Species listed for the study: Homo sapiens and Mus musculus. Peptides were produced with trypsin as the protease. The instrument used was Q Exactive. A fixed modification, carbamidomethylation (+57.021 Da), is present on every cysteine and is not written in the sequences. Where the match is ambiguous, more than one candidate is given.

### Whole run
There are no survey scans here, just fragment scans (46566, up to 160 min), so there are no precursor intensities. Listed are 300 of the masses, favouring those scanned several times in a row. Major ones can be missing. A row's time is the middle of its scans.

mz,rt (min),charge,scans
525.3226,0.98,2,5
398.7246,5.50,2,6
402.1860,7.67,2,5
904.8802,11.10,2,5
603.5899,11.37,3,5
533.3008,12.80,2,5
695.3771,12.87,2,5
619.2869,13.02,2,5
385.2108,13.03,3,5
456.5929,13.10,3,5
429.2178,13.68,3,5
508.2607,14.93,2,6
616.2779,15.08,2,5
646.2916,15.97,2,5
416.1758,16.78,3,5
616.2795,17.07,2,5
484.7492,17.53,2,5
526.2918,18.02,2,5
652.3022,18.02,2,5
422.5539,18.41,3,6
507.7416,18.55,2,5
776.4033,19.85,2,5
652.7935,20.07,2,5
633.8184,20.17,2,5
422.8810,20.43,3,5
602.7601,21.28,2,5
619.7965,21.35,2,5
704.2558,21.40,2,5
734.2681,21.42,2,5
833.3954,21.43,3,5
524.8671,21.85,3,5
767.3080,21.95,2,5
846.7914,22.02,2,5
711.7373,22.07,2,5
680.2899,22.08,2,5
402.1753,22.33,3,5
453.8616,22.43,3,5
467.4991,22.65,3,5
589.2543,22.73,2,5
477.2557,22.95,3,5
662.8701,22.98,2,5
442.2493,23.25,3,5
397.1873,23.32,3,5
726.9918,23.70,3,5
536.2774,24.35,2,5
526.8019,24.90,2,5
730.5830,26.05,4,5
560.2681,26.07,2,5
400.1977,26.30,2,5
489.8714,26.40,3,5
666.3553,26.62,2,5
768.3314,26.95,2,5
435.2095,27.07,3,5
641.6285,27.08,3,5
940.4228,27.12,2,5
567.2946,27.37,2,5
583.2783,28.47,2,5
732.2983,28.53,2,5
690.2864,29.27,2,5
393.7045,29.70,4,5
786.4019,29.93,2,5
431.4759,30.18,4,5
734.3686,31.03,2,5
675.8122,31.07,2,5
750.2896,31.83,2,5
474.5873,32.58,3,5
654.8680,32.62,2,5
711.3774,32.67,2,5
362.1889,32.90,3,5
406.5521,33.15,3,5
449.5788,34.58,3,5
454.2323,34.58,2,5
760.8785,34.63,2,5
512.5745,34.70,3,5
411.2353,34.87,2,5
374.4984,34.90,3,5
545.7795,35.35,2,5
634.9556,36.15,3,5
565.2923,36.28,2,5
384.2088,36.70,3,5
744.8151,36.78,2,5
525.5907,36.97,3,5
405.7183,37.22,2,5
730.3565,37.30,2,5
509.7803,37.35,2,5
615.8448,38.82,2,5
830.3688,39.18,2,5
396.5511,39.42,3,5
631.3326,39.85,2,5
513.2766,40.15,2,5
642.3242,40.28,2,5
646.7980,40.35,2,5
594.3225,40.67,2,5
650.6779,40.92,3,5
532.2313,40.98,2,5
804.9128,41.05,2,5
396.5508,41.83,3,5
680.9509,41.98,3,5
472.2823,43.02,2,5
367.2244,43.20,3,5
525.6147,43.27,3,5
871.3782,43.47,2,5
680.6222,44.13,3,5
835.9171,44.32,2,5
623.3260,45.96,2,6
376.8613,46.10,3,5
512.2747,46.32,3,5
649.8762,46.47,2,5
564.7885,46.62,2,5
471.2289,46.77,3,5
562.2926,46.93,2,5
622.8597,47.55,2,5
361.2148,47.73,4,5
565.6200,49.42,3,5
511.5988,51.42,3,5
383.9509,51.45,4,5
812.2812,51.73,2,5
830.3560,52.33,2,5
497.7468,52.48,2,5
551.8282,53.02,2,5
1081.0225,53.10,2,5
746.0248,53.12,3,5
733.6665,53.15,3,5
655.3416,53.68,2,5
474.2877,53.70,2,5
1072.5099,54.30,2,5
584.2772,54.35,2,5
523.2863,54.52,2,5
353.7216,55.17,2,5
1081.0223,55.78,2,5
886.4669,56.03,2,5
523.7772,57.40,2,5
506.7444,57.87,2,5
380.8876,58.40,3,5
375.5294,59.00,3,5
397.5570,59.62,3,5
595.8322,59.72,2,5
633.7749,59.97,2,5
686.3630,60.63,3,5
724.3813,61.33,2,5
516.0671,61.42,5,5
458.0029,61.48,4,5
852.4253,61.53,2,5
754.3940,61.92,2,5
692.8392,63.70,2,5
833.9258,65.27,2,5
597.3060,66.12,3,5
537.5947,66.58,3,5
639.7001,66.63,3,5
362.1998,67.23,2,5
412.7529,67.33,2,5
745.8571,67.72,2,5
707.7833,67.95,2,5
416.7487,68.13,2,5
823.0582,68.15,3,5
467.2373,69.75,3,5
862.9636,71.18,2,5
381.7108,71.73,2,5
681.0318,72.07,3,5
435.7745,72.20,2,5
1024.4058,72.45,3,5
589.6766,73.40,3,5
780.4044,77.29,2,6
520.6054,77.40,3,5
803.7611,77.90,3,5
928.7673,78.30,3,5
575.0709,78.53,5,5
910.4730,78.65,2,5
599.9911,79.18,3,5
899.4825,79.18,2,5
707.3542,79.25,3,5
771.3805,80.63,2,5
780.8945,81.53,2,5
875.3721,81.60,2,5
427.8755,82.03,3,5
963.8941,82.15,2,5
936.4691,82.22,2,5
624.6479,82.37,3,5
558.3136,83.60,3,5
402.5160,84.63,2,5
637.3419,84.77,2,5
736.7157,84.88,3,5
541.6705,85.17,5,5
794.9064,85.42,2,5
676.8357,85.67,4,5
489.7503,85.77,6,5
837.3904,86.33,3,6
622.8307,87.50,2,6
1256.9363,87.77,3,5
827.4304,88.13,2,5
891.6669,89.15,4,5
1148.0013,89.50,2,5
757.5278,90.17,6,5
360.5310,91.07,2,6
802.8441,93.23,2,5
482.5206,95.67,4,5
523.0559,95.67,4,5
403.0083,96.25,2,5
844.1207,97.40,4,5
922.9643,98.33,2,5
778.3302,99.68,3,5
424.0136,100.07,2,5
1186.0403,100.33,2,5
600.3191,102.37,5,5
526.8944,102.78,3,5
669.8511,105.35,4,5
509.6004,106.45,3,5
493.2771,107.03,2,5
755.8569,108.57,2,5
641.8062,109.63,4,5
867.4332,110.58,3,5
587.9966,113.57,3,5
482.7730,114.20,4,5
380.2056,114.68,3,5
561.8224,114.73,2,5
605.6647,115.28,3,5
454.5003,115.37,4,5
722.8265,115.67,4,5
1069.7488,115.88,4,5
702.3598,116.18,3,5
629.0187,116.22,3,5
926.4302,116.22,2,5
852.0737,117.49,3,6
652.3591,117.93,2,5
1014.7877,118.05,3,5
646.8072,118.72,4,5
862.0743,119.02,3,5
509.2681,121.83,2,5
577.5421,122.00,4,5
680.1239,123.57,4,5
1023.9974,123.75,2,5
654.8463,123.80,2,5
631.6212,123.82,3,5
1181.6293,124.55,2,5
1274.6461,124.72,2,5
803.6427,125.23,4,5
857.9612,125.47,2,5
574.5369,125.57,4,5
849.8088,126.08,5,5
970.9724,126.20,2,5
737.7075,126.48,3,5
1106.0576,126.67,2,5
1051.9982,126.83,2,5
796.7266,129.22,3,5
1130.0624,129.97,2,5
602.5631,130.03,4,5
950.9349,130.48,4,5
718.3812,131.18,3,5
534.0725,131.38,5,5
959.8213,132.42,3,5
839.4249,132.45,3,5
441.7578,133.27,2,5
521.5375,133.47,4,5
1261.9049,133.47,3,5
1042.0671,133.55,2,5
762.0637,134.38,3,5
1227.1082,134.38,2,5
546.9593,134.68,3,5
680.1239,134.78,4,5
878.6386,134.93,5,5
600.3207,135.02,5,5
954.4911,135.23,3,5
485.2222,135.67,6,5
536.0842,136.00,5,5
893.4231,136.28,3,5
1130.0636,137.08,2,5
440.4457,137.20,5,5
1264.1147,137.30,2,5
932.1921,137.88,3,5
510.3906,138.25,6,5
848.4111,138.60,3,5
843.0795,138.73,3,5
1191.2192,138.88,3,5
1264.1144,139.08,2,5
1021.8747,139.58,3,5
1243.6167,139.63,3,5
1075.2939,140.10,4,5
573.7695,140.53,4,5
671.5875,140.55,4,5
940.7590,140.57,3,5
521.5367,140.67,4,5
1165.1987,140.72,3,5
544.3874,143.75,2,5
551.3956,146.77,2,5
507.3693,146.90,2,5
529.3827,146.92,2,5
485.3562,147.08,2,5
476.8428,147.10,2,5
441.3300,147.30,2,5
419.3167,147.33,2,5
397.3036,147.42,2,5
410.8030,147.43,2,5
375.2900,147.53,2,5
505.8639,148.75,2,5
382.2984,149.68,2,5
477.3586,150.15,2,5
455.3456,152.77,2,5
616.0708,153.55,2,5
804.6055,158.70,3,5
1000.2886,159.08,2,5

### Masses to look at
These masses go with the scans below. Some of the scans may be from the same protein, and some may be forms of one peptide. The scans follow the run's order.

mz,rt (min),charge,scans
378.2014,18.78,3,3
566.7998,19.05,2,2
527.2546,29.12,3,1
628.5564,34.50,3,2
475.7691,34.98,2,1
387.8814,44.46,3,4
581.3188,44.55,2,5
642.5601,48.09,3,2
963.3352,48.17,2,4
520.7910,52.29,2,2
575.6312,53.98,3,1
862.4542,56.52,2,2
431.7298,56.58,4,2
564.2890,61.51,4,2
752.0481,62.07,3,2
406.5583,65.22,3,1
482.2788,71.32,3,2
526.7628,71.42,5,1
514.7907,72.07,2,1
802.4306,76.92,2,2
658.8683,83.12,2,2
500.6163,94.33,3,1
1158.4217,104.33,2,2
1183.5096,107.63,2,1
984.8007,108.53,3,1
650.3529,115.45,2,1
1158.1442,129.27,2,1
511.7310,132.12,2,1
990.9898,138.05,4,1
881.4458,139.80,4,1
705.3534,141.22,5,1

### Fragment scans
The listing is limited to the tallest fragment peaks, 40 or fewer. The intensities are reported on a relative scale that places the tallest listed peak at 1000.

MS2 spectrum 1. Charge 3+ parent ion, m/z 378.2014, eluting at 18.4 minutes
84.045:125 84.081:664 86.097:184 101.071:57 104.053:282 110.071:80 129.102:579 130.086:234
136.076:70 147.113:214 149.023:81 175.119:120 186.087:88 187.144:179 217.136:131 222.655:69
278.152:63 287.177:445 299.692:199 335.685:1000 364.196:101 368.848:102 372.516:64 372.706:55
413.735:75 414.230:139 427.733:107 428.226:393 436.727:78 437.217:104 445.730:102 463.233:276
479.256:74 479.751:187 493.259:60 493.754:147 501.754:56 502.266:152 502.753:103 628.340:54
Possible peptides:
* LRREN(+0.98)GQMK (confidence 98%)
Protein: Small kinetochore-associated protein (KNSTRN, Q9Y448, Homo sapiens)
Peak assignments: imm. E-H2O at 84.045 | imm. K-NH3 at 84.081 | imm. L/I at 86.097 | imm. Q at 101.071 | imm. M at 104.053 | y1-H2O at 129.102 | y1-NH3 at 130.086 | y1 at 147.113 | y2 at 278.152 | b5^2 at 335.685 | b6^2 at 364.196 | b7^2 at 428.226 | y4 at 463.233

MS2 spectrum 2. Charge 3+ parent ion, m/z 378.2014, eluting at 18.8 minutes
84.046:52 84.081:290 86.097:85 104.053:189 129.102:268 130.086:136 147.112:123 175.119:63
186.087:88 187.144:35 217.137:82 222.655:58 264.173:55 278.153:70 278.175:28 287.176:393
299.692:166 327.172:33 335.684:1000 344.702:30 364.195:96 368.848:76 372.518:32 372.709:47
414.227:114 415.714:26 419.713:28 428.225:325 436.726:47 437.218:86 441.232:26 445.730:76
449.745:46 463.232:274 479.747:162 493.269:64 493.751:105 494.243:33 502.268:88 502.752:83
Same precursor as scan 1 and at about the same time. Recurring here: that scan's b5^2, b6^2, b7^2, y1, y2 and y4.
Possible peptides:
* LRREN(+0.98)GQMK (confidence 98%)
Protein: Small kinetochore-associated protein (KNSTRN, Q9Y448, Homo sapiens)
Peak assignments: imm. E-H2O at 84.046 | imm. K-NH3 at 84.081 | imm. L/I at 86.097 | imm. M at 104.053 | y1-H2O at 129.102 | y1-NH3 at 130.086 | y1 at 147.112 | int(GQ) at 186.087 | y2 at 278.153 | b5-NH3^2 at 327.172 | b5^2 at 335.684 | b6^2 at 364.195 | b7-NH3^2 at 419.713 | b7^2 at 428.225 | y4 at 463.232

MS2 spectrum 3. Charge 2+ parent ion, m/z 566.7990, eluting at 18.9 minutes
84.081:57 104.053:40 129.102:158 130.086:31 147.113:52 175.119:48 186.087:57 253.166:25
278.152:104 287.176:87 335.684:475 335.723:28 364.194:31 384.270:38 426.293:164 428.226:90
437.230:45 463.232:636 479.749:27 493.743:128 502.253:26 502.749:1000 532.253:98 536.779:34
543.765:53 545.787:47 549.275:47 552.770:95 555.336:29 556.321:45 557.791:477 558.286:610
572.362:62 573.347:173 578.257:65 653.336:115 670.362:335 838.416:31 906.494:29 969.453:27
Same neutral mass as scan 1, at another charge and at about the same time. Recurring here: that scan's b5^2, b6^2, b7^2, y1, y2 and y4.
Possible peptides:
* LRREN(+0.98)GQMK (confidence 99%)
Protein: Small kinetochore-associated protein (KNSTRN, Q9Y448, Homo sapiens)
Peak assignments: imm. K-NH3 at 84.081 | imm. M at 104.053 | y1-H2O at 129.102 | y1-NH3 at 130.086 | y1 at 147.113 | int(GQ) at 186.087 | b2-NH3 at 253.166 | y2 at 278.152 | b5^2 at 335.684 | b6^2 at 364.194 | b3 at 426.293 | b7^2 at 428.226 | y4 at 463.232 | b8^2 at 493.743 | b4 at 555.336 | parent-H2O^2 at 557.791 | parent-NH3^2 at 558.286 | y5 at 578.257 | b5-NH3 at 653.336 | b5 at 670.362 | b7-NH3 at 838.416 | b8-NH3 at 969.453

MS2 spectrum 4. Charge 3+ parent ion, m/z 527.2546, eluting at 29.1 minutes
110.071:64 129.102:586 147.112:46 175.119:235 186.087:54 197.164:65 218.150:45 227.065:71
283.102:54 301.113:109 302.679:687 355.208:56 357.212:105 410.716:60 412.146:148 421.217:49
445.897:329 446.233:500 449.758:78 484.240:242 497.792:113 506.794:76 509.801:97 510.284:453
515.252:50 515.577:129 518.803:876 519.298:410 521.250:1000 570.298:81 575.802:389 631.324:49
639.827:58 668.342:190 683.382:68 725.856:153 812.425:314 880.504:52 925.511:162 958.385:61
Possible peptides:
* EN(+0.98)GQMKATDTATRR (confidence 99%)
Protein: Small kinetochore-associated protein (KNSTRN, Q9Y448, Homo sapiens)
Peak assignments: y1 at 175.119 | int(GQ) at 186.087 | b2-H2O at 227.065 | int(N(+0.98)GQ) at 301.113 | y5^2 at 302.679 | y7^2 at 410.716 | b4-H2O at 412.146 | y12^3 at 445.897 | y8^2 at 446.233 | y13^3 at 484.240 | y9^2 at 510.284 | parent-H2O^3 at 521.250 | y10^2 at 575.802 | y11-NH3^2 at 631.324 | y11^2 at 639.827 | y12^2 at 668.342 | y13^2 at 725.856 | b9-H2O at 958.385

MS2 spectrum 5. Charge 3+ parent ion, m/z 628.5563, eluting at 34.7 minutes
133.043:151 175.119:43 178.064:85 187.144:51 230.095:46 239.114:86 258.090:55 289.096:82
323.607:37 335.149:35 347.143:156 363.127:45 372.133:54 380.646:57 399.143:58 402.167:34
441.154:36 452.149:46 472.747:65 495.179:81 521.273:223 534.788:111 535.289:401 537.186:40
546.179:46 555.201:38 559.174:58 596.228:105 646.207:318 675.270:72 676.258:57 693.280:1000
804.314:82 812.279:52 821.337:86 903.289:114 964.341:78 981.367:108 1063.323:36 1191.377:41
Possible peptides:
* THCCSPCCQPTCCR (confidence 99%)
Protein: Keratin-associated protein 9-3 (KRTAP9-3, Q9BYQ3, Homo sapiens) (or a close relative), a common contaminant
Peak assignments: imm. C(cam) at 133.043 | y1 at 175.119 | int(PC-CO) at 230.095 | b2 at 239.114 | int(PC) at 258.090 | int(CQ) at 289.096 | b5^2 at 323.607 | y2 at 335.149 | y5^2 at 347.143 | b6-H2O^2 at 363.127 | b6^2 at 372.133 | b3 at 399.143 | y6-H2O^2 at 402.167 | b7^2 at 452.149 | y3 at 495.179 | int(PCCQ) at 546.179 | b4 at 559.174 | y4 at 596.228 | b5 at 646.207 | y5-H2O at 675.270 | y5-NH3 at 676.258 | y5 at 693.280 | y6-NH3 at 804.314 | y6 at 821.337 | b7 at 903.289 | y7-NH3 at 964.341 | y7 at 981.367 | b8 at 1063.323 | b9 at 1191.377

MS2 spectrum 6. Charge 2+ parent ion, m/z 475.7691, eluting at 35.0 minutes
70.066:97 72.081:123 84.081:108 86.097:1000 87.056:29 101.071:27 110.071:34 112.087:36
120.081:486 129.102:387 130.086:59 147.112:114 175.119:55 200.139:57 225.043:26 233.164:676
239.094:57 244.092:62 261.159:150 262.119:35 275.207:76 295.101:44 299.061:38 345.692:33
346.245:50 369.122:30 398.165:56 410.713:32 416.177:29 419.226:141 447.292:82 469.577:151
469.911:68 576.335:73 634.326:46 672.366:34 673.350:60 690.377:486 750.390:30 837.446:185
Possible peptides:
* LFNETAKK (confidence 99%)
Protein: Small kinetochore-associated protein (KNSTRN, Q9Y448, Homo sapiens)
Peak assignments: imm. K-NH3 at 84.081 | imm. L/I at 86.097 | imm. N at 87.056 | imm. F at 120.081 | y1-H2O at 129.102 | y1-NH3 at 130.086 | y1 at 147.112 | int(AK) at 200.139 | a2 at 233.164 | int(NE) at 244.092 | b2 at 261.159 | int(FN) at 262.119 | y2 at 275.207 | y6^2 at 345.692 | y3 at 346.245 | y7-NH3^2 at 410.713 | int(NETA) at 416.177 | y7^2 at 419.226 | y4 at 447.292 | y5 at 576.335 | y6-H2O at 672.366 | y6-NH3 at 673.350 | y6 at 690.377 | y7 at 837.446

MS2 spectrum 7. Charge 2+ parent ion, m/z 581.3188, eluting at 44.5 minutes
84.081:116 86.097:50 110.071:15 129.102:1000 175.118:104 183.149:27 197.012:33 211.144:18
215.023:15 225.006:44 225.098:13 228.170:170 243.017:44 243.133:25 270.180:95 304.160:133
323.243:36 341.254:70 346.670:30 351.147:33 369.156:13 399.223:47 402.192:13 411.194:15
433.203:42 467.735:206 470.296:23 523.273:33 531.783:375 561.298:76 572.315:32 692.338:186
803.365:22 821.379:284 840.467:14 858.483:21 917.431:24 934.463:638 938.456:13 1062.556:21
Possible peptides:
* VKLEMKEER (confidence 99%)
Protein: Small kinetochore-associated protein (KNSTRN, Q9Y448, Homo sapiens)
Peak assignments: imm. K-NH3 at 84.081 | imm. L/I at 86.097 | y1 at 175.118 | b2-NH3 at 211.144 | b2 at 228.170 | int(LE) at 243.133 | y2 at 304.160 | b3-H2O at 323.243 | b3 at 341.254 | y5^2 at 346.670 | y6-H2O^2 at 402.192 | y6^2 at 411.194 | y3 at 433.203 | y7^2 at 467.735 | b4 at 470.296 | y8-NH3^2 at 523.273 | y8^2 at 531.783 | y4 at 561.298 | parent-H2O^2 at 572.315 | y5 at 692.338 | y6-H2O at 803.365 | y6 at 821.379 | b7-H2O at 840.467 | y7-NH3 at 917.431 | y7 at 934.463 | y8 at 1062.556

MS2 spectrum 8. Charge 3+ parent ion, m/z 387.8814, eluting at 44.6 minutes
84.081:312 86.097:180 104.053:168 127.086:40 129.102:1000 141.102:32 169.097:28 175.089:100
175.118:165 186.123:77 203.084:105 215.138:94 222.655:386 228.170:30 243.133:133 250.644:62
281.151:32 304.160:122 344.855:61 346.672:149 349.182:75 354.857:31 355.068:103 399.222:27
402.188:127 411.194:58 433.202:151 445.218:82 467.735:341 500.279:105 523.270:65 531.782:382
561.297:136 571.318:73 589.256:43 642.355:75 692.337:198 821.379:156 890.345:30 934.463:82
The same neutral mass as scan 7, in a different charge state and at about the same time. Shared peaks include scan 7's y4, y5, y5^2, y6, y6^2, y7, y7^2 and y8^2.
Possible peptides:
* VKLEMKEER (confidence 99%)
Protein: Small kinetochore-associated protein (KNSTRN, Q9Y448, Homo sapiens)
Peak assignments: imm. K-NH3 at 84.081 | imm. L/I at 86.097 | imm. M at 104.053 | y1 at 175.118 | int(LE-CO) at 215.138 | b2 at 228.170 | int(LE) at 243.133 | y4^2 at 281.151 | y2 at 304.160 | y5^2 at 346.672 | y8^3 at 354.857 | y6-H2O^2 at 402.188 | y6^2 at 411.194 | y3 at 433.202 | y7^2 at 467.735 | y8-NH3^2 at 523.270 | y8^2 at 531.782 | y4 at 561.297 | y5 at 692.337 | y6 at 821.379 | y7 at 934.463

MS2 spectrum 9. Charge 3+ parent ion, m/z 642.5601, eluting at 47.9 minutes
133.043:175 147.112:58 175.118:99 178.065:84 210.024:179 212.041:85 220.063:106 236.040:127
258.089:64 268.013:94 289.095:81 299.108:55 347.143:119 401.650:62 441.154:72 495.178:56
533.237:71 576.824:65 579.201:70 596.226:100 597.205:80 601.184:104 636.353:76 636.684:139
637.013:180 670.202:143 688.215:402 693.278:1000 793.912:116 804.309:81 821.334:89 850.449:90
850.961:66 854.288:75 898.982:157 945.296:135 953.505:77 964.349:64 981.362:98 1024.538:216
Compared with scan 5, the neutral mass is about 42.01 Da heavier. Shared peaks include scan 5's y1, y3, y4, y5, y5^2, y6 and y7. Moved by the same mass: scan 5's b3 to 441.154, b4 to 601.184, b5 to 688.215, b7 to 945.296.
Possible peptides:
* (+42.01)-THCCSPCCQPTCCR (confidence 99%)
Protein: Keratin-associated protein 9-3 (KRTAP9-3, Q9BYQ3, Homo sapiens) (or a close relative), a common contaminant
Peak assignments: imm. C(cam) at 133.043 | y1 at 175.118 | int(PC) at 258.089 | int(CQ) at 289.095 | y5^2 at 347.143 | b3 at 441.154 | y3 at 495.178 | y4-NH3 at 579.201 | y4 at 596.226 | b4 at 601.184 | b5-H2O at 670.202 | b5 at 688.215 | y5 at 693.278 | y6-NH3 at 804.309 | y6 at 821.334 | b7 at 945.296 | y7-NH3 at 964.349 | y7 at 981.362

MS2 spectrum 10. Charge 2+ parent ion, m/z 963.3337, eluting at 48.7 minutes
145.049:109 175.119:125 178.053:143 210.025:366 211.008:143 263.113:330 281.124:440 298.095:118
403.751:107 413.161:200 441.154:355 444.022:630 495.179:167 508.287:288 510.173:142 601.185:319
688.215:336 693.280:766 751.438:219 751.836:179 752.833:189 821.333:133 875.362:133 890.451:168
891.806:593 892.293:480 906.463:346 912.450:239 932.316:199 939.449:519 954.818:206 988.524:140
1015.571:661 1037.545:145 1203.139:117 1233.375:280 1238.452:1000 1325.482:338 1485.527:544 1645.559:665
The same neutral mass as scan 9, in a different charge state. Shared peaks include scan 9's b3, b4, b5, y1, y3, y5 and y6.
Possible peptides:
* (+42.01)-THCCSPCCQPTCCR (confidence 99%)
Protein: Keratin-associated protein 9-3 (KRTAP9-3, Q9BYQ3, Homo sapiens) (or a close relative), a common contaminant
Peak assignments: y1 at 175.119 | b2-H2O at 263.113 | b2 at 281.124 | int(HC) at 298.095 | a3 at 413.161 | b3 at 441.154 | y3 at 495.179 | b4 at 601.185 | b5 at 688.215 | y5 at 693.280 | y6 at 821.333 | y13^2 at 891.806 | parent-NH3^2 at 954.818 | y9 at 1238.452 | y10 at 1325.482 | y11 at 1485.527

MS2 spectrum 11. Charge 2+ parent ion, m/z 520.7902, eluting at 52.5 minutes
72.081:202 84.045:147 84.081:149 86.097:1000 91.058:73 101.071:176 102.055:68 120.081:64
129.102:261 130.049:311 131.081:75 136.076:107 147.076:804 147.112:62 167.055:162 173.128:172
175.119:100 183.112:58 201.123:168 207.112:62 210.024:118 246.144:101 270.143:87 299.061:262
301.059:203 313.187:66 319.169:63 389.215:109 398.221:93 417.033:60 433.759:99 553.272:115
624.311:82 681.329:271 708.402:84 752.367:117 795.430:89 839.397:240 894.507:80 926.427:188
Possible peptides:
* PSKGPLQSVQ (confidence 60%)
Protein: Small ribosomal subunit protein uS9 (RPS16, P62249, Homo sapiens), if the peptide is right
Peak assignments: imm. V at 72.081 | imm. Q-NH3 at 84.045 | imm. K-NH3 at 84.081 | imm. L/I at 86.097 | imm. Q at 101.071 | y1-NH3 at 130.049 | y1 at 147.076 | y2 at 246.144 | b3 at 313.187 | b8-H2O^2 at 389.215 | b8^2 at 398.221 | b7 at 708.402 | b8 at 795.430 | b9 at 894.507

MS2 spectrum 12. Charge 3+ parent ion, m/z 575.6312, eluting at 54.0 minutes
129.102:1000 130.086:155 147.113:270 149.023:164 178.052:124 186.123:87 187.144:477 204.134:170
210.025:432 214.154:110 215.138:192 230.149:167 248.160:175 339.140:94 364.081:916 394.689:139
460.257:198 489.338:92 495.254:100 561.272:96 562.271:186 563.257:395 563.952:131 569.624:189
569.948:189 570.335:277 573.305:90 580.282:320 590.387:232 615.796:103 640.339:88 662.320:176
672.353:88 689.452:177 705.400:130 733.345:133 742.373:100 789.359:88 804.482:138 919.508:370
Possible peptides:
* QLHSGGPEN(+0.98)DVTKITK (confidence 99%)
Protein: Small kinetochore-associated protein (KNSTRN, Q9Y448, Homo sapiens)
Peak assignments: y1-H2O at 129.102 | y1-NH3 at 130.086 | y1 at 147.113 | int(IT-CO) at 187.144 | a2 at 214.154 | int(IT) at 215.138 | y2-H2O at 230.149 | y2 at 248.160 | int(HSGG) at 339.140 | b8-H2O^2 at 394.689 | y8^2 at 460.257 | y4 at 489.338 | b6-H2O at 562.271 | b6-NH3 at 563.257 | parent-H2O^3 at 569.624 | y10^2 at 573.305 | b6 at 580.282 | y5 at 590.387 | y6 at 689.452 | y14^2 at 742.373 | y7 at 804.482 | y8 at 919.508

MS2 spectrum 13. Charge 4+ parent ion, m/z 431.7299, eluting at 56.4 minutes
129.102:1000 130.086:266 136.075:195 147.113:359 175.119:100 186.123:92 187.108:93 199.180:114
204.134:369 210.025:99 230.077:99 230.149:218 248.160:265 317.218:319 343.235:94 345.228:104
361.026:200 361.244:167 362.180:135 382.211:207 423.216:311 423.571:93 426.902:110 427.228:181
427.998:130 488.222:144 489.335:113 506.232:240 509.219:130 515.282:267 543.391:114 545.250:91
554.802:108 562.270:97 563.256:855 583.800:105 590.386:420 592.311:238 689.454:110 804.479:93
Relative to scan 12, the neutral mass is about 0.98 Da lighter. The peaks in common include scan 12's y1, y2, y4, y5, y6 and y7.
Possible peptides:
* QLHSGGPENDVTKITK (confidence 99%)
Protein: Small kinetochore-associated protein (KNSTRN, Q9Y448, Homo sapiens)
Peak assignments: y1-H2O at 129.102 | y1-NH3 at 130.086 | y1 at 147.113 | int(ND) at 230.077 | y2-H2O at 230.149 | y2 at 248.160 | y3-H2O at 343.235 | y6^2 at 345.228 | y3 at 361.244 | b3-NH3 at 362.180 | y10^3 at 382.211 | parent-H2O^4 at 427.228 | y4 at 489.335 | b5-NH3 at 506.232 | b10-H2O^2 at 509.219 | y9-H2O^2 at 515.282 | b6-H2O at 562.270 | b6-NH3 at 563.256 | y5 at 590.386 | y6 at 689.454 | y7 at 804.479

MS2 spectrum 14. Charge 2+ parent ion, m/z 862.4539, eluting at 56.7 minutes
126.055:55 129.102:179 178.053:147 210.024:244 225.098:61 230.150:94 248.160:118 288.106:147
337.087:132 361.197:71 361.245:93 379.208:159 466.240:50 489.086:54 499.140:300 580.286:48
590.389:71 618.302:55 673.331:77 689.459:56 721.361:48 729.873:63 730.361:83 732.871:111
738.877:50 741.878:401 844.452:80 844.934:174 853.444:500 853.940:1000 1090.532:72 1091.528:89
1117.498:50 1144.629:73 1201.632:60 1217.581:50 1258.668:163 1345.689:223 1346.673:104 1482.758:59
Same neutral mass as scan 13, in a different charge state and at about the same time. The peaks in common include scan 13's y2, y3, y5 and y6.
Possible peptides:
* QLHSGGPENDVTKITK (confidence 99%)
Protein: Small kinetochore-associated protein (KNSTRN, Q9Y448, Homo sapiens)
Peak assignments: y1-H2O at 129.102 | int(HS) at 225.098 | y2-H2O at 230.150 | y2 at 248.160 | b3-H2O at 361.197 | y3 at 361.245 | b3 at 379.208 | b4 at 466.240 | b6 at 580.286 | y5 at 590.389 | b13-H2O^2 at 673.331 | y6 at 689.459 | b14-H2O^2 at 729.873 | b14-NH3^2 at 730.361 | y14-H2O^2 at 732.871 | b14^2 at 738.877 | y14^2 at 741.878 | parent-H2O^2 at 853.444 | parent-NH3^2 at 853.940 | b11-NH3 at 1117.498 | y10 at 1144.629 | y11 at 1201.632 | y12 at 1258.668 | y13 at 1345.689 | y14 at 1482.758

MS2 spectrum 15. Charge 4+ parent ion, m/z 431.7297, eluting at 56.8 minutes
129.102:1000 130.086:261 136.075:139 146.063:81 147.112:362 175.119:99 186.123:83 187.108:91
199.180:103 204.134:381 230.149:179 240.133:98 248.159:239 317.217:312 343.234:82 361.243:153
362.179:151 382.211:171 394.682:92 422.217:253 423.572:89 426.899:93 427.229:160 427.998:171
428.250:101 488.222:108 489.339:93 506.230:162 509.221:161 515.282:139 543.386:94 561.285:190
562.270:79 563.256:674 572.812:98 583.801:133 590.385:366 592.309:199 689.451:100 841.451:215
The same precursor as scan 13 and at about the same time. Recurring here: scan 13's y1, y2, y3, y4, y5, y6 and y10^3.
Possible peptides:
* QLHSGGPENDVTKITK (confidence 90%)
Protein: Small kinetochore-associated protein (KNSTRN, Q9Y448, Homo sapiens)
Peak assignments: y1-H2O at 129.102 | y1-NH3 at 130.086 | y1 at 147.112 | y2-H2O at 230.149 | y2 at 248.159 | y3-H2O at 343.234 | y3 at 361.243 | b3-NH3 at 362.179 | y10^3 at 382.211 | b8-H2O^2 at 394.682 | parent-H2O^4 at 427.229 | y4 at 489.339 | b5-NH3 at 506.230 | b10-H2O^2 at 509.221 | y9-H2O^2 at 515.282 | b6-H2O at 562.270 | b6-NH3 at 563.256 | y10^2 at 572.812 | y5 at 590.385 | y6 at 689.451

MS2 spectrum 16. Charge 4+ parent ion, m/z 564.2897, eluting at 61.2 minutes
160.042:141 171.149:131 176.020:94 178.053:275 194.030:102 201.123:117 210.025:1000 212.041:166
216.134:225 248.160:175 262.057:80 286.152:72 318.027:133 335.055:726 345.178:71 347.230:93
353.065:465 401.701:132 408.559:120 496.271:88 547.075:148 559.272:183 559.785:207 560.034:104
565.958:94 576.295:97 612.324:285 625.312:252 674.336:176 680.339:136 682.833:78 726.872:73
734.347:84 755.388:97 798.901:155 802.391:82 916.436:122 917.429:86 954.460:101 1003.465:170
Possible peptides:
* SKEVDVSKQLHSGGPENDVTK (confidence 99%)
Protein: Small kinetochore-associated protein (KNSTRN, Q9Y448, Homo sapiens)
Peak assignments: b2 at 216.134 | y2 at 248.160 | b3 at 345.178 | y3 at 347.230 | y7^2 at 401.701 | b5 at 559.272 | parent-H2O^4 at 559.785 | parent-NH3^4 at 560.034 | y16^3 at 565.958 | y5 at 576.295 | y19^3 at 680.339 | y13-NH3^2 at 682.833 | b14^2 at 726.872 | y14^2 at 755.388 | y15^2 at 798.901 | y7 at 802.391 | y9 at 916.436 | b18^2 at 954.460 | y10 at 1003.465

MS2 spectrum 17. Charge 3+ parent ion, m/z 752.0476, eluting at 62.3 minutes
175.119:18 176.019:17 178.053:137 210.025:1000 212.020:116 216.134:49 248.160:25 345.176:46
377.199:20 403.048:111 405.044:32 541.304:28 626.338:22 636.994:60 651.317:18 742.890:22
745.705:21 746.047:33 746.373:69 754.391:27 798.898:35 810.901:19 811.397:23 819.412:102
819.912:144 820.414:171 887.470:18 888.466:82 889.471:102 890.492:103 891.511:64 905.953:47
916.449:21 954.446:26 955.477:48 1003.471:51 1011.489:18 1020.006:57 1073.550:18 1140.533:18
The same neutral mass as scan 16, at another charge. Recurring here: scan 16's b2, b3, b18^2, y2, y9, y10 and y15^2.
Possible peptides:
* SKEVDVSKQLHSGGPENDVTK (confidence 90%)
Protein: Small kinetochore-associated protein (KNSTRN, Q9Y448, Homo sapiens)
Peak assignments: b2 at 216.134 | y2 at 248.160 | b3 at 345.176 | b11^2 at 626.338 | parent-H2O^3 at 746.047 | parent-NH3^3 at 746.373 | y15^2 at 798.898 | y17^2 at 905.953 | y9 at 916.449 | b18^2 at 954.446 | y18^2 at 955.477 | y10 at 1003.471 | y19-NH3^2 at 1011.489 | y19^2 at 1020.006 | y11 at 1140.533

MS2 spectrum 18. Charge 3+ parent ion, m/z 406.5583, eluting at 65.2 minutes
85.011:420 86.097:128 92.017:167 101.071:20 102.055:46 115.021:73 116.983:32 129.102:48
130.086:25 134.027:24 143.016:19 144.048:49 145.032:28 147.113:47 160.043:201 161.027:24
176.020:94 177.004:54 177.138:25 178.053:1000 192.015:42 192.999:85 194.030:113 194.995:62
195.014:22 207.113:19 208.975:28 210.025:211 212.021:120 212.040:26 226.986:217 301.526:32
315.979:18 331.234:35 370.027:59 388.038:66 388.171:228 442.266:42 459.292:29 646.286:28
Possible peptides:
* KQMEELQALK (confidence 90%)
Protein: Small kinetochore-associated protein (KNSTRN, Q9Y448, Homo sapiens)
Peak assignments: imm. L/I at 86.097 | imm. Q at 101.071 | imm. E at 102.055 | y1-H2O at 129.102 | y1-NH3 at 130.086 | y1 at 147.113 | y3 at 331.234 | y4-NH3 at 442.266 | y4 at 459.292 | b5 at 646.286

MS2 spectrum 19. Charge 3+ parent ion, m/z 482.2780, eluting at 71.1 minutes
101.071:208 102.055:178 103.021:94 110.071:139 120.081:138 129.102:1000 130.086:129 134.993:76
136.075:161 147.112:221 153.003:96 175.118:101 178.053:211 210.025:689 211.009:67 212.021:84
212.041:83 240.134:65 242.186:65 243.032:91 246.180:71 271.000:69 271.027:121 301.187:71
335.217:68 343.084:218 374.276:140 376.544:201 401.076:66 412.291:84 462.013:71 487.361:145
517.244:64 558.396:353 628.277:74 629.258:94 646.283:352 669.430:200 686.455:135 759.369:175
Compared with scan 18, this peptide measures about 227.16 Da heavier. Shared peaks include scan 18's b5 and y1. Moved by the same mass: that scan's y3 to 558.396 (y5 here), y4 to 686.455 (y6 here).
Possible peptides:
* KQMEELQALKVK (confidence 99%)
Protein: Small kinetochore-associated protein (KNSTRN, Q9Y448, Homo sapiens)
Peak assignments: imm. Q at 101.071 | imm. E at 102.055 | b2-H2O^2 at 120.081 | y1-H2O at 129.102 | y1-NH3 at 130.086 | y1 at 147.112 | b2-NH3 at 240.134 | y2 at 246.180 | y6-NH3^2 at 335.217 | y3 at 374.276 | int(ALKV) at 412.291 | y4 at 487.361 | b4 at 517.244 | y5 at 558.396 | b5-H2O at 628.277 | b5-NH3 at 629.258 | b5 at 646.283 | y6-NH3 at 669.430 | y6 at 686.455 | b6 at 759.369

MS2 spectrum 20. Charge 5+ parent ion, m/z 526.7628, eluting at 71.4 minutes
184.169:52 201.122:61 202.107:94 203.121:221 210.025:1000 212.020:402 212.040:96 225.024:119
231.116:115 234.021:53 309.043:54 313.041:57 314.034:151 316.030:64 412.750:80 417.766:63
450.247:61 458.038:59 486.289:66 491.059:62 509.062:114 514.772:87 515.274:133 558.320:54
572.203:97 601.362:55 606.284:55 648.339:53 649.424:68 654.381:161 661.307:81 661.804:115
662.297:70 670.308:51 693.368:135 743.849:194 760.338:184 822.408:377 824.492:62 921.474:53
Possible peptides: no reliable match

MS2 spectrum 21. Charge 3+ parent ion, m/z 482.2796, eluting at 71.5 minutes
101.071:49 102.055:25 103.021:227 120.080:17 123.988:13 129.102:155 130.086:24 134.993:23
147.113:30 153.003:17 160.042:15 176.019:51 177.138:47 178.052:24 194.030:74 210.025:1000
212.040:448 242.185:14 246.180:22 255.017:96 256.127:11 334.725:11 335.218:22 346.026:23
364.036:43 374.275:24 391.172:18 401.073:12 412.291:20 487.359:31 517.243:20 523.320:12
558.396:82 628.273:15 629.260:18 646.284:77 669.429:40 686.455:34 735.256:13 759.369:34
Same precursor as scan 19 and at about the same time. The peaks in common include that scan's b5, b6, y1, y2, y3, y4, y5 and y6.
Possible peptides:
* KQMEELQALKVK (confidence 99%)
Protein: Small kinetochore-associated protein (KNSTRN, Q9Y448, Homo sapiens)
Peak assignments: imm. Q at 101.071 | imm. E at 102.055 | b2-H2O^2 at 120.080 | y1-H2O at 129.102 | y1-NH3 at 130.086 | y1 at 147.113 | y2 at 246.180 | y6-NH3^2 at 335.218 | y3 at 374.275 | y4 at 487.359 | b4 at 517.243 | y5 at 558.396 | b5-H2O at 628.273 | b5-NH3 at 629.260 | b5 at 646.284 | y6-NH3 at 669.429 | y6 at 686.455 | b6 at 759.369

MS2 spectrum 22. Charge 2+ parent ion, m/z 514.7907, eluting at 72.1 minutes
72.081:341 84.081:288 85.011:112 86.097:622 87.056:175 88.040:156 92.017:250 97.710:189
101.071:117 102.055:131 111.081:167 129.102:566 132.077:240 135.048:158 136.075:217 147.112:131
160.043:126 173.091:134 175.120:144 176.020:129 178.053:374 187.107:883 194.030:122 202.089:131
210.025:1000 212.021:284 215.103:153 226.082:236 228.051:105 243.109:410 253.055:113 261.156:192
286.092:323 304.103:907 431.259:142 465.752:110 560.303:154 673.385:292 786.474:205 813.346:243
Possible peptides:
* NQLLEAVNK (confidence 99%)
Protein: Small kinetochore-associated protein (KNSTRN, Q9Y448, Homo sapiens)
Peak assignments: imm. V at 72.081 | imm. K-NH3 at 84.081 | imm. L/I at 86.097 | a1 at 87.056 | imm. Q at 101.071 | imm. E at 102.055 | y1-H2O at 129.102 | y1 at 147.112 | b2-NH3 at 226.082 | b2 at 243.109 | y2 at 261.156 | y4 at 431.259 | y5 at 560.303 | y6 at 673.385 | y7 at 786.474

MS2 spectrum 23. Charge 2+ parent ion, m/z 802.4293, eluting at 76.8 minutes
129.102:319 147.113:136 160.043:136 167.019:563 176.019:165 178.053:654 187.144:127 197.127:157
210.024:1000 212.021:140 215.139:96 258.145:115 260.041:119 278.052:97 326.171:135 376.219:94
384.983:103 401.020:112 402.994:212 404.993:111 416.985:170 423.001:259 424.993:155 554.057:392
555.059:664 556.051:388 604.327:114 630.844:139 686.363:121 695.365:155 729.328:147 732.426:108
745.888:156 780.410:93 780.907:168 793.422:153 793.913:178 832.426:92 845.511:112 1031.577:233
Possible peptides:
* LTETQGELKDLTQK (confidence 99%)
Protein: Small kinetochore-associated protein (KNSTRN, Q9Y448, Homo sapiens)
Peak assignments: y1-H2O at 129.102 | y1 at 147.113 | a2 at 187.144 | b2-H2O at 197.127 | b2 at 215.139 | y2-NH3 at 258.145 | b3-H2O at 326.171 | y3 at 376.219 | y5 at 604.327 | y11^2 at 630.844 | y12-H2O^2 at 686.363 | y12^2 at 695.365 | y6 at 732.426 | y13^2 at 745.888 | parent-H2O^2 at 793.422 | parent-NH3^2 at 793.913 | y7 at 845.511 | y9 at 1031.577

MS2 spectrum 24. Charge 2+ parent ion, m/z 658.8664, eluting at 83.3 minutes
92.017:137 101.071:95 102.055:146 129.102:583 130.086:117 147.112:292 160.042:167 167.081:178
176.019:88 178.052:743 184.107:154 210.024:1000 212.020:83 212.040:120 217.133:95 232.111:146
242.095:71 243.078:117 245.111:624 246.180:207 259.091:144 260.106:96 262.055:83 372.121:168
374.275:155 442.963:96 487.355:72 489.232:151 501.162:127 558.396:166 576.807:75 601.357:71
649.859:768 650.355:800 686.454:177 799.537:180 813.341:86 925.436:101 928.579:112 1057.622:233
Relative to scan 19, the neutral mass is about 128.09 Da lighter. The peaks in common include scan 19's y1, y2, y3, y4, y5 and y6.
Possible peptides:
* QMEELQALKVK (confidence 99%)
Protein: Small kinetochore-associated protein (KNSTRN, Q9Y448, Homo sapiens)
Peak assignments: a1 at 101.071 | imm. E at 102.055 | y1-H2O at 129.102 | y1-NH3 at 130.086 | y1 at 147.112 | a2 at 232.111 | b2-H2O at 242.095 | b2-NH3 at 243.078 | y2 at 246.180 | int(EE) at 259.091 | b2 at 260.106 | b3-NH3 at 372.121 | y3 at 374.275 | y4 at 487.355 | b4-NH3 at 501.162 | y5 at 558.396 | b10-H2O^2 at 576.807 | parent-H2O^2 at 649.859 | parent-NH3^2 at 650.355 | y6 at 686.454 | y7 at 799.537 | b7-NH3 at 813.341 | b8-H2O at 925.436 | y8 at 928.579 | y9 at 1057.622

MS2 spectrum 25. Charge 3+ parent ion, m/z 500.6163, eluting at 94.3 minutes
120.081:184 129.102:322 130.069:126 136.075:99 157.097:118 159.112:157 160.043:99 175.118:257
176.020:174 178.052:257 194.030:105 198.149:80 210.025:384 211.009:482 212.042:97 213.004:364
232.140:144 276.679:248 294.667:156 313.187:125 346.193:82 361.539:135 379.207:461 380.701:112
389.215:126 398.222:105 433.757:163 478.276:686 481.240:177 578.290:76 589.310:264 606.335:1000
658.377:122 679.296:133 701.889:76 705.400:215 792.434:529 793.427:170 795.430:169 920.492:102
Possible peptides:
* PSKGPLQSVQVFGR (confidence 99%)
Protein: Small ribosomal subunit protein uS9 (RPS16, P62249, Homo sapiens)
Peak assignments: imm. F at 120.081 | b3^2 at 157.097 | y1 at 175.118 | y2 at 232.140 | b3 at 313.187 | b7-NH3^2 at 346.193 | y3 at 379.207 | b8-H2O^2 at 389.215 | b8^2 at 398.222 | y4 at 478.276 | y5-NH3 at 589.310 | y5 at 606.335 | y12^2 at 658.377 | y13^2 at 701.889 | y6 at 705.400 | y7 at 792.434 | b8 at 795.430 | y8 at 920.492

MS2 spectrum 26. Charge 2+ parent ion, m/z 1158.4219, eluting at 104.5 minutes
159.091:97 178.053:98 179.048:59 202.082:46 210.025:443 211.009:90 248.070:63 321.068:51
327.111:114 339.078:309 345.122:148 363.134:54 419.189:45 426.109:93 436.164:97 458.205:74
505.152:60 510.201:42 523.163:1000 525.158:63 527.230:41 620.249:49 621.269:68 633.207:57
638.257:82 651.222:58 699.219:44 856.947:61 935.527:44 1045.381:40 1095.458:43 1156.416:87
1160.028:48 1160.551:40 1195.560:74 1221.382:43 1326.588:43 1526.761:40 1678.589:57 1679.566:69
Possible peptides:
* TTCFQPTCVYSCCQPSCC (confidence 99%)
Protein: Keratin-associated protein 9-3 (KRTAP9-3, Q9BYQ3, Homo sapiens) (or a close relative), a common contaminant
Peak assignments: y1 at 179.048 | int(SC) at 248.070 | y2-H2O at 321.068 | y2 at 339.078 | b3-H2O at 345.122 | b3 at 363.134 | y3 at 426.109 | int(CFQ) at 436.164 | int(PTCV) at 458.205 | y4-H2O at 505.152 | b4 at 510.201 | y4 at 523.163 | b5-H2O at 620.249 | int(PTCVY) at 621.269 | y5-H2O at 633.207 | b5 at 638.257 | y5 at 651.222 | b9 at 1095.458 | y9 at 1221.382 | y13 at 1678.589

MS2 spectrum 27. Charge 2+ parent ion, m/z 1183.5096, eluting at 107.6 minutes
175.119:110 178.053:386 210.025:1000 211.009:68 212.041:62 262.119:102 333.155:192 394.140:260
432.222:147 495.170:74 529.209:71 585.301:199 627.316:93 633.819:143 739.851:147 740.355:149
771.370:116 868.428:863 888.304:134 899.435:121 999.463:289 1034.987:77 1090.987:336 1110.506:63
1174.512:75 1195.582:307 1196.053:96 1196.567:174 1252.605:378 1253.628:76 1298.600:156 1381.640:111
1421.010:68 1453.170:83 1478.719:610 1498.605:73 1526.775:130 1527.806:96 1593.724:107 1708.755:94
Possible peptides:
* MFDYTDDPEGPVMPGSHSVER (confidence 99%)
Protein: Nuclear cap-binding protein subunit 1 (NCBP1, Q09161, Homo sapiens)
Peak assignments: y1 at 175.119 | b3 at 394.140 | int(DYTD) at 495.170 | y5 at 627.316 | y14^2 at 739.851 | y14^2 M+1 at 740.355 | y7 at 771.370 | y8 at 868.428 | b7 at 888.304 | y9 at 999.463 | parent-H2O^2 at 1174.512 | y11 at 1195.582 | y12 at 1252.605 | y13 at 1381.640 | y14 at 1478.719 | b13 at 1498.605 | y15 at 1593.724 | y16 at 1708.755

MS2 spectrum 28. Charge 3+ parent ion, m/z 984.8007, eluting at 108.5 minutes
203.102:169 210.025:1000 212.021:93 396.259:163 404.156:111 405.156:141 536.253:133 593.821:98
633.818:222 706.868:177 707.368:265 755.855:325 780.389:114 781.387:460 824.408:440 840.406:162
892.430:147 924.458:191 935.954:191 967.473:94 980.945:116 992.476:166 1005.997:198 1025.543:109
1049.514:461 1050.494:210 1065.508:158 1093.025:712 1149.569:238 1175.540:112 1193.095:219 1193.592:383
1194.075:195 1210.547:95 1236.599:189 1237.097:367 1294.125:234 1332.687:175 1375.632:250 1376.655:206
Possible peptides:
* TTYDSSLSSYTVPLEKDNSEEFRQR (confidence 90%)
Protein: Ataxin-2-like protein (ATXN2L, Q8WWM7, Homo sapiens)
Peak assignments: b2 at 203.102 | y13^2 at 824.408 | y15^2 at 924.458 | b18-H2O^2 at 992.476 | y16^2 at 1005.997 | y17^2 at 1049.514 | y8 at 1065.508 | y18^2 at 1093.025 | y19^2 at 1149.569 | y20^2 at 1193.095 | y20^2 M+1 at 1193.592 | y21^2 at 1236.599 | y21^2 M+1 at 1237.097 | y22^2 at 1294.125 | y23^2 at 1375.632

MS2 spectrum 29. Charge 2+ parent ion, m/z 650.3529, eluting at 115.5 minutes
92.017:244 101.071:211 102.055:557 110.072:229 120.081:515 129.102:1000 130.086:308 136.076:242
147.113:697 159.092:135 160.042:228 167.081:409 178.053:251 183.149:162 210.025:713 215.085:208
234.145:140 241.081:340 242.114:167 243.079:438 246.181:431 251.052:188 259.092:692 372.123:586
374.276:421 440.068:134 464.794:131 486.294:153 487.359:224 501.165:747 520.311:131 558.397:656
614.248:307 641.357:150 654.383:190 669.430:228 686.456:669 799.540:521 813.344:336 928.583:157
Compared with scan 24, this peptide measures about 17.03 Da lighter. Recurring here: that scan's y1, y2, y3, y4, y5, y6, y7 and y8. Moved by the same mass: that scan's b2 to 243.079.
Possible peptides:
* (-17.03)-QMEELQALKVK (confidence 99%)
Protein: Small kinetochore-associated protein (KNSTRN, Q9Y448, Homo sapiens)
Peak assignments: imm. Q at 101.071 | imm. E at 102.055 | y1-H2O at 129.102 | y1-NH3 at 130.086 | y1 at 147.113 | a2 at 215.085 | int(EE-H2O) at 241.081 | b2 at 243.079 | y2 at 246.181 | int(EE) at 259.092 | b3 at 372.123 | y3 at 374.276 | y8^2 at 464.794 | y4 at 487.359 | b4 at 501.165 | y9-H2O^2 at 520.311 | y5 at 558.397 | b5 at 614.248 | y6-NH3 at 669.430 | y6 at 686.456 | y7 at 799.540 | b7 at 813.344 | y8 at 928.583

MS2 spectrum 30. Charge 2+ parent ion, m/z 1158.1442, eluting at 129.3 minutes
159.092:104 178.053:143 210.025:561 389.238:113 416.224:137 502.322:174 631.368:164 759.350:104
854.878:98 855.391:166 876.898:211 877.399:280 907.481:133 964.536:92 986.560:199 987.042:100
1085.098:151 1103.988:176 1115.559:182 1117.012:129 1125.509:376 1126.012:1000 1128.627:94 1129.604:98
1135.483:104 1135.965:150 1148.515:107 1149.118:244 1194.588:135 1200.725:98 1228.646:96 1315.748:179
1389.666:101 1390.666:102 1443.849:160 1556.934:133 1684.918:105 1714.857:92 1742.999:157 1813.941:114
Compared with scan 23, this peptide measures about 711.43 Da heavier. Shifted by that mass, divided by the ion's charge: that scan's y5 to 1315.748 (y11 here), y6 to 1443.849 (y12 here), y7 to 1556.934 (y13 here), y9 to 1742.999 (y15 here), y11^2 to 986.560 (y17^2 here).
Possible peptides:
* LTETQGELKDLTQKVELLEK (confidence 99%)
Protein: Small kinetochore-associated protein (KNSTRN, Q9Y448, Homo sapiens)
Peak assignments: y3 at 389.238 | y4 at 502.322 | y5 at 631.368 | b7 at 759.350 | b16^2 at 907.481 | y17^2 at 986.560 | b19^2 at 1085.098 | b10 at 1115.559 | y10 at 1200.725 | b11 at 1228.646 | y11 at 1315.748 | y12 at 1443.849 | y13 at 1556.934 | b15 at 1684.918 | y15 at 1742.999 | b16 at 1813.941

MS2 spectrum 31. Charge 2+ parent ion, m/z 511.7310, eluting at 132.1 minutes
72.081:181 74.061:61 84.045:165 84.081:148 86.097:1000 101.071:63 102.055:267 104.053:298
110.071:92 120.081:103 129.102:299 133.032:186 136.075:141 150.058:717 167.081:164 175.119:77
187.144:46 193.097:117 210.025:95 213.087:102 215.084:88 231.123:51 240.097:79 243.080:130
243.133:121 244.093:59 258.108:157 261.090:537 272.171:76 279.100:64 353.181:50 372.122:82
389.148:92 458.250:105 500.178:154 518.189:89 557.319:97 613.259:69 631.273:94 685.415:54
Possible peptides:
* EMEQLLEM (confidence 99%)
Protein: Small kinetochore-associated protein (KNSTRN, Q9Y448, Homo sapiens)
Peak assignments: imm. E-H2O at 84.045 | imm. L/I at 86.097 | imm. Q at 101.071 | a1 at 102.055 | imm. M at 104.053 | y1 at 150.058 | int(EQ-H2O) at 240.097 | b2-H2O at 243.080 | int(LE) at 243.133 | int(EQ) at 258.108 | b2 at 261.090 | y2 at 279.100 | b3-H2O at 372.122 | int(MEQ) at 389.148 | b4-H2O at 500.178 | b4 at 518.189 | b5-H2O at 613.259 | b5 at 631.273

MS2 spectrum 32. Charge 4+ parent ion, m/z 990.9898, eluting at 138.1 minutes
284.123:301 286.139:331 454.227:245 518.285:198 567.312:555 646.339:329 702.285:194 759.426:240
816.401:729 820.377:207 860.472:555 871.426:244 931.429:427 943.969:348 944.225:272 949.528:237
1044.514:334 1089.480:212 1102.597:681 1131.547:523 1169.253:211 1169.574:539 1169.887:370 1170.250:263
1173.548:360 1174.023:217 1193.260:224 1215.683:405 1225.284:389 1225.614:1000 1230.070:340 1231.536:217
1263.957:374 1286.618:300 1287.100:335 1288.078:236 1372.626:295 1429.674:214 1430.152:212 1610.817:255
Possible peptides:
* GLDPALGSETLASRQESTTDHMDSMLLLETLQEELK selected as M+2 (confidence 90%)
Protein: Small kinetochore-associated protein (KNSTRN, Q9Y448, Homo sapiens)
Peak assignments: int(DPA) at 284.123 | b3 at 286.139 | b5 at 454.227 | y4 at 518.285 | b6 at 567.312 | y5 at 646.339 | y6 at 759.426 | y7 at 860.472 | y9 at 1102.597 | y30^3 at 1131.547 | y31^3 at 1169.253 | y10 at 1215.683 | y33^3 at 1225.284 | y33^3 M+1 at 1225.614 | y22-H2O^2 at 1287.100 | b26^2 at 1372.626

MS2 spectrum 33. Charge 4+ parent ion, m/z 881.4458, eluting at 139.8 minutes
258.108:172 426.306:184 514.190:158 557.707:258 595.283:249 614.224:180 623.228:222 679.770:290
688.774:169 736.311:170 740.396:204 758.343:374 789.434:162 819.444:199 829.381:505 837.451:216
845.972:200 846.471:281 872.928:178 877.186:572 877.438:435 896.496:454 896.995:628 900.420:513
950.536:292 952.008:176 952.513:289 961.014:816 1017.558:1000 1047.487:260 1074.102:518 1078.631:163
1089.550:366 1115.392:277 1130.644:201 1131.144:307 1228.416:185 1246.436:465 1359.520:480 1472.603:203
Possible peptides:
* QESTTDHMDSMLLLETLQEELKLFNETAKK (confidence 90%)
Protein: Small kinetochore-associated protein (KNSTRN, Q9Y448, Homo sapiens)
Peak assignments: b2 at 258.108 | b9-H2O^2 at 514.190 | b10-H2O^2 at 557.707 | b11-H2O^2 at 623.228 | b12-H2O^2 at 679.770 | b12^2 at 688.774 | b13-H2O^2 at 736.311 | y13^2 at 789.434 | y7-H2O at 819.444 | y7 at 837.451 | y14^2 at 845.972 | y14^2 M+1 at 846.471 | parent-NH3^4 at 877.186 | parent-NH3^4 M+1 at 877.438 | y15^2 at 896.496 | y15^2 M+1 at 896.995 | y8 at 950.536 | y16-H2O^2 at 952.008 | y16-NH3^2 at 952.513 | y16^2 at 961.014 | y17^2 at 1017.558 | y18^2 at 1074.102 | y9 at 1078.631 | b10-NH3 at 1115.392 | y19^2 at 1130.644 | y19^2 M+1 at 1131.144 | b11-NH3 at 1246.436 | b12-NH3 at 1359.520 | b13-NH3 at 1472.603

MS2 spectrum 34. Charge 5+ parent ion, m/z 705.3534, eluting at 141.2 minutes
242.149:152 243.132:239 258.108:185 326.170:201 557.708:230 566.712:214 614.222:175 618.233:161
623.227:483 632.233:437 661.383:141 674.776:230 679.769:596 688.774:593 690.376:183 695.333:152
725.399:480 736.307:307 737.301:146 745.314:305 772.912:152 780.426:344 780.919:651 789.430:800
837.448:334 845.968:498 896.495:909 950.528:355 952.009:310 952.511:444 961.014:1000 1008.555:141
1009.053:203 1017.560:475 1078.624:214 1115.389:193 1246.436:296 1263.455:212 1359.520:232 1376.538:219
Same neutral mass as scan 33, at another charge. Shared peaks include that scan's y7, y8, y9, y13^2, y14^2, y15^2, y16^2 and y17^2.
Possible peptides:
* QESTTDHMDSMLLLETLQEELKLFNETAKK (confidence 90%)
Protein: Small kinetochore-associated protein (KNSTRN, Q9Y448, Homo sapiens)
Peak assignments: int(LQ) at 242.149 | int(LE) at 243.132 | b2 at 258.108 | b10-H2O^2 at 557.708 | b10^2 at 566.712 | b11-H2O^2 at 623.227 | b11^2 at 632.233 | b12-H2O^2 at 679.769 | b12^2 at 688.774 | y6 at 690.376 | y12^2 at 725.399 | b13-H2O^2 at 736.307 | b13^2 at 745.314 | y13-H2O^2 at 780.426 | y13-NH3^2 at 780.919 | y13^2 at 789.430 | y7 at 837.448 | y14^2 at 845.968 | y15^2 at 896.495 | y8 at 950.528 | y16-H2O^2 at 952.009 | y16-H2O^2 M+1 at 952.511 | y16^2 at 961.014 | y17-H2O^2 at 1008.555 | y17-H2O^2 M+1 at 1009.053 | y17^2 at 1017.560 | y9 at 1078.624 | b10-NH3 at 1115.389 | b11-NH3 at 1246.436 | b11 at 1263.455 | b12-NH3 at 1359.520 | b12 at 1376.538

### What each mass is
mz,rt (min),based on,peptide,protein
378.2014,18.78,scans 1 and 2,LRREN(+0.98)GQMK,KNSTRN
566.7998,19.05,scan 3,LRREN(+0.98)GQMK,KNSTRN
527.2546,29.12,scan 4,EN(+0.98)GQMKATDTATRR,KNSTRN
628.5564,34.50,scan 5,THCCSPCCQPTCCR,"KRTAP9-3 of Homo sapiens (or a close relative), a contaminant"
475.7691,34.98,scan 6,LFNETAKK,KNSTRN
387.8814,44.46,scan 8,VKLEMKEER,KNSTRN
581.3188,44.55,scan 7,VKLEMKEER,KNSTRN
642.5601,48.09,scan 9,(+42.01)-THCCSPCCQPTCCR,"KRTAP9-3 of Homo sapiens (or a close relative), a contaminant"
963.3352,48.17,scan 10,(+42.01)-THCCSPCCQPTCCR,"KRTAP9-3 of Homo sapiens (or a close relative), a contaminant"
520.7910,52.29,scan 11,PSKGPLQSVQ (uncertain),"RPS16, if the peptide is right"
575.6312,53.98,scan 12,QLHSGGPEN(+0.98)DVTKITK,KNSTRN
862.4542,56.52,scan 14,QLHSGGPENDVTKITK,KNSTRN
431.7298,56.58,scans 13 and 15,QLHSGGPENDVTKITK,KNSTRN
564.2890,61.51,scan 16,SKEVDVSKQLHSGGPENDVTK,KNSTRN
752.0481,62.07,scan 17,SKEVDVSKQLHSGGPENDVTK,KNSTRN
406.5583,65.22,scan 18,KQMEELQALK,KNSTRN
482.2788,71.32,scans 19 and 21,KQMEELQALKVK,KNSTRN
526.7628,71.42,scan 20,unknown,-
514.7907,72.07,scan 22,NQLLEAVNK,KNSTRN
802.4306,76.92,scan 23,LTETQGELKDLTQK,KNSTRN
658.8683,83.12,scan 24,QMEELQALKVK,KNSTRN
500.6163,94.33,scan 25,PSKGPLQSVQVFGR,RPS16
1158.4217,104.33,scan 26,TTCFQPTCVYSCCQPSCC,"KRTAP9-3 of Homo sapiens (or a close relative), a contaminant"
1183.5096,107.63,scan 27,MFDYTDDPEGPVMPGSHSVER,NCBP1
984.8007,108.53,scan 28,TTYDSSLSSYTVPLEKDNSEEFRQR,ATXN2L
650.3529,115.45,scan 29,(-17.03)-QMEELQALKVK,KNSTRN
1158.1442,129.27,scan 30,LTETQGELKDLTQKVELLEK,KNSTRN
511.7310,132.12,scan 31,EMEQLLEM,KNSTRN
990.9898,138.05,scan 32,GLDPALGSETLASRQESTTDHMDSMLLLETLQEELK selected as M+2,KNSTRN
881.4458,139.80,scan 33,QESTTDHMDSMLLLETLQEELKLFNETAKK,KNSTRN
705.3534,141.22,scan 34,QESTTDHMDSMLLLETLQEELKLFNETAKK,KNSTRN

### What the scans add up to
- Scans 1, 2, 3, 4, 6, 7, 8, 12, 13, 14, 15, 16, 17, 18, 19, 21, 22, 23, 24, 29, 30, 31, 32, 33 and 34: 15 peptides of Small kinetochore-associated protein (KNSTRN, Q9Y448, Homo sapiens). These scans cover residues 117-157, 179-187, 193-212, 225-286 and 309-316 of its 316 residues.
- Scans 5, 9, 10 and 26: 2 peptides of Keratin-associated protein 9-3 (KRTAP9-3, Q9BYQ3, Homo sapiens), a common contaminant. These scans cover residues 2-15 and 142-159 of its 159 residues. 1 of the peptides could also come from a close relative.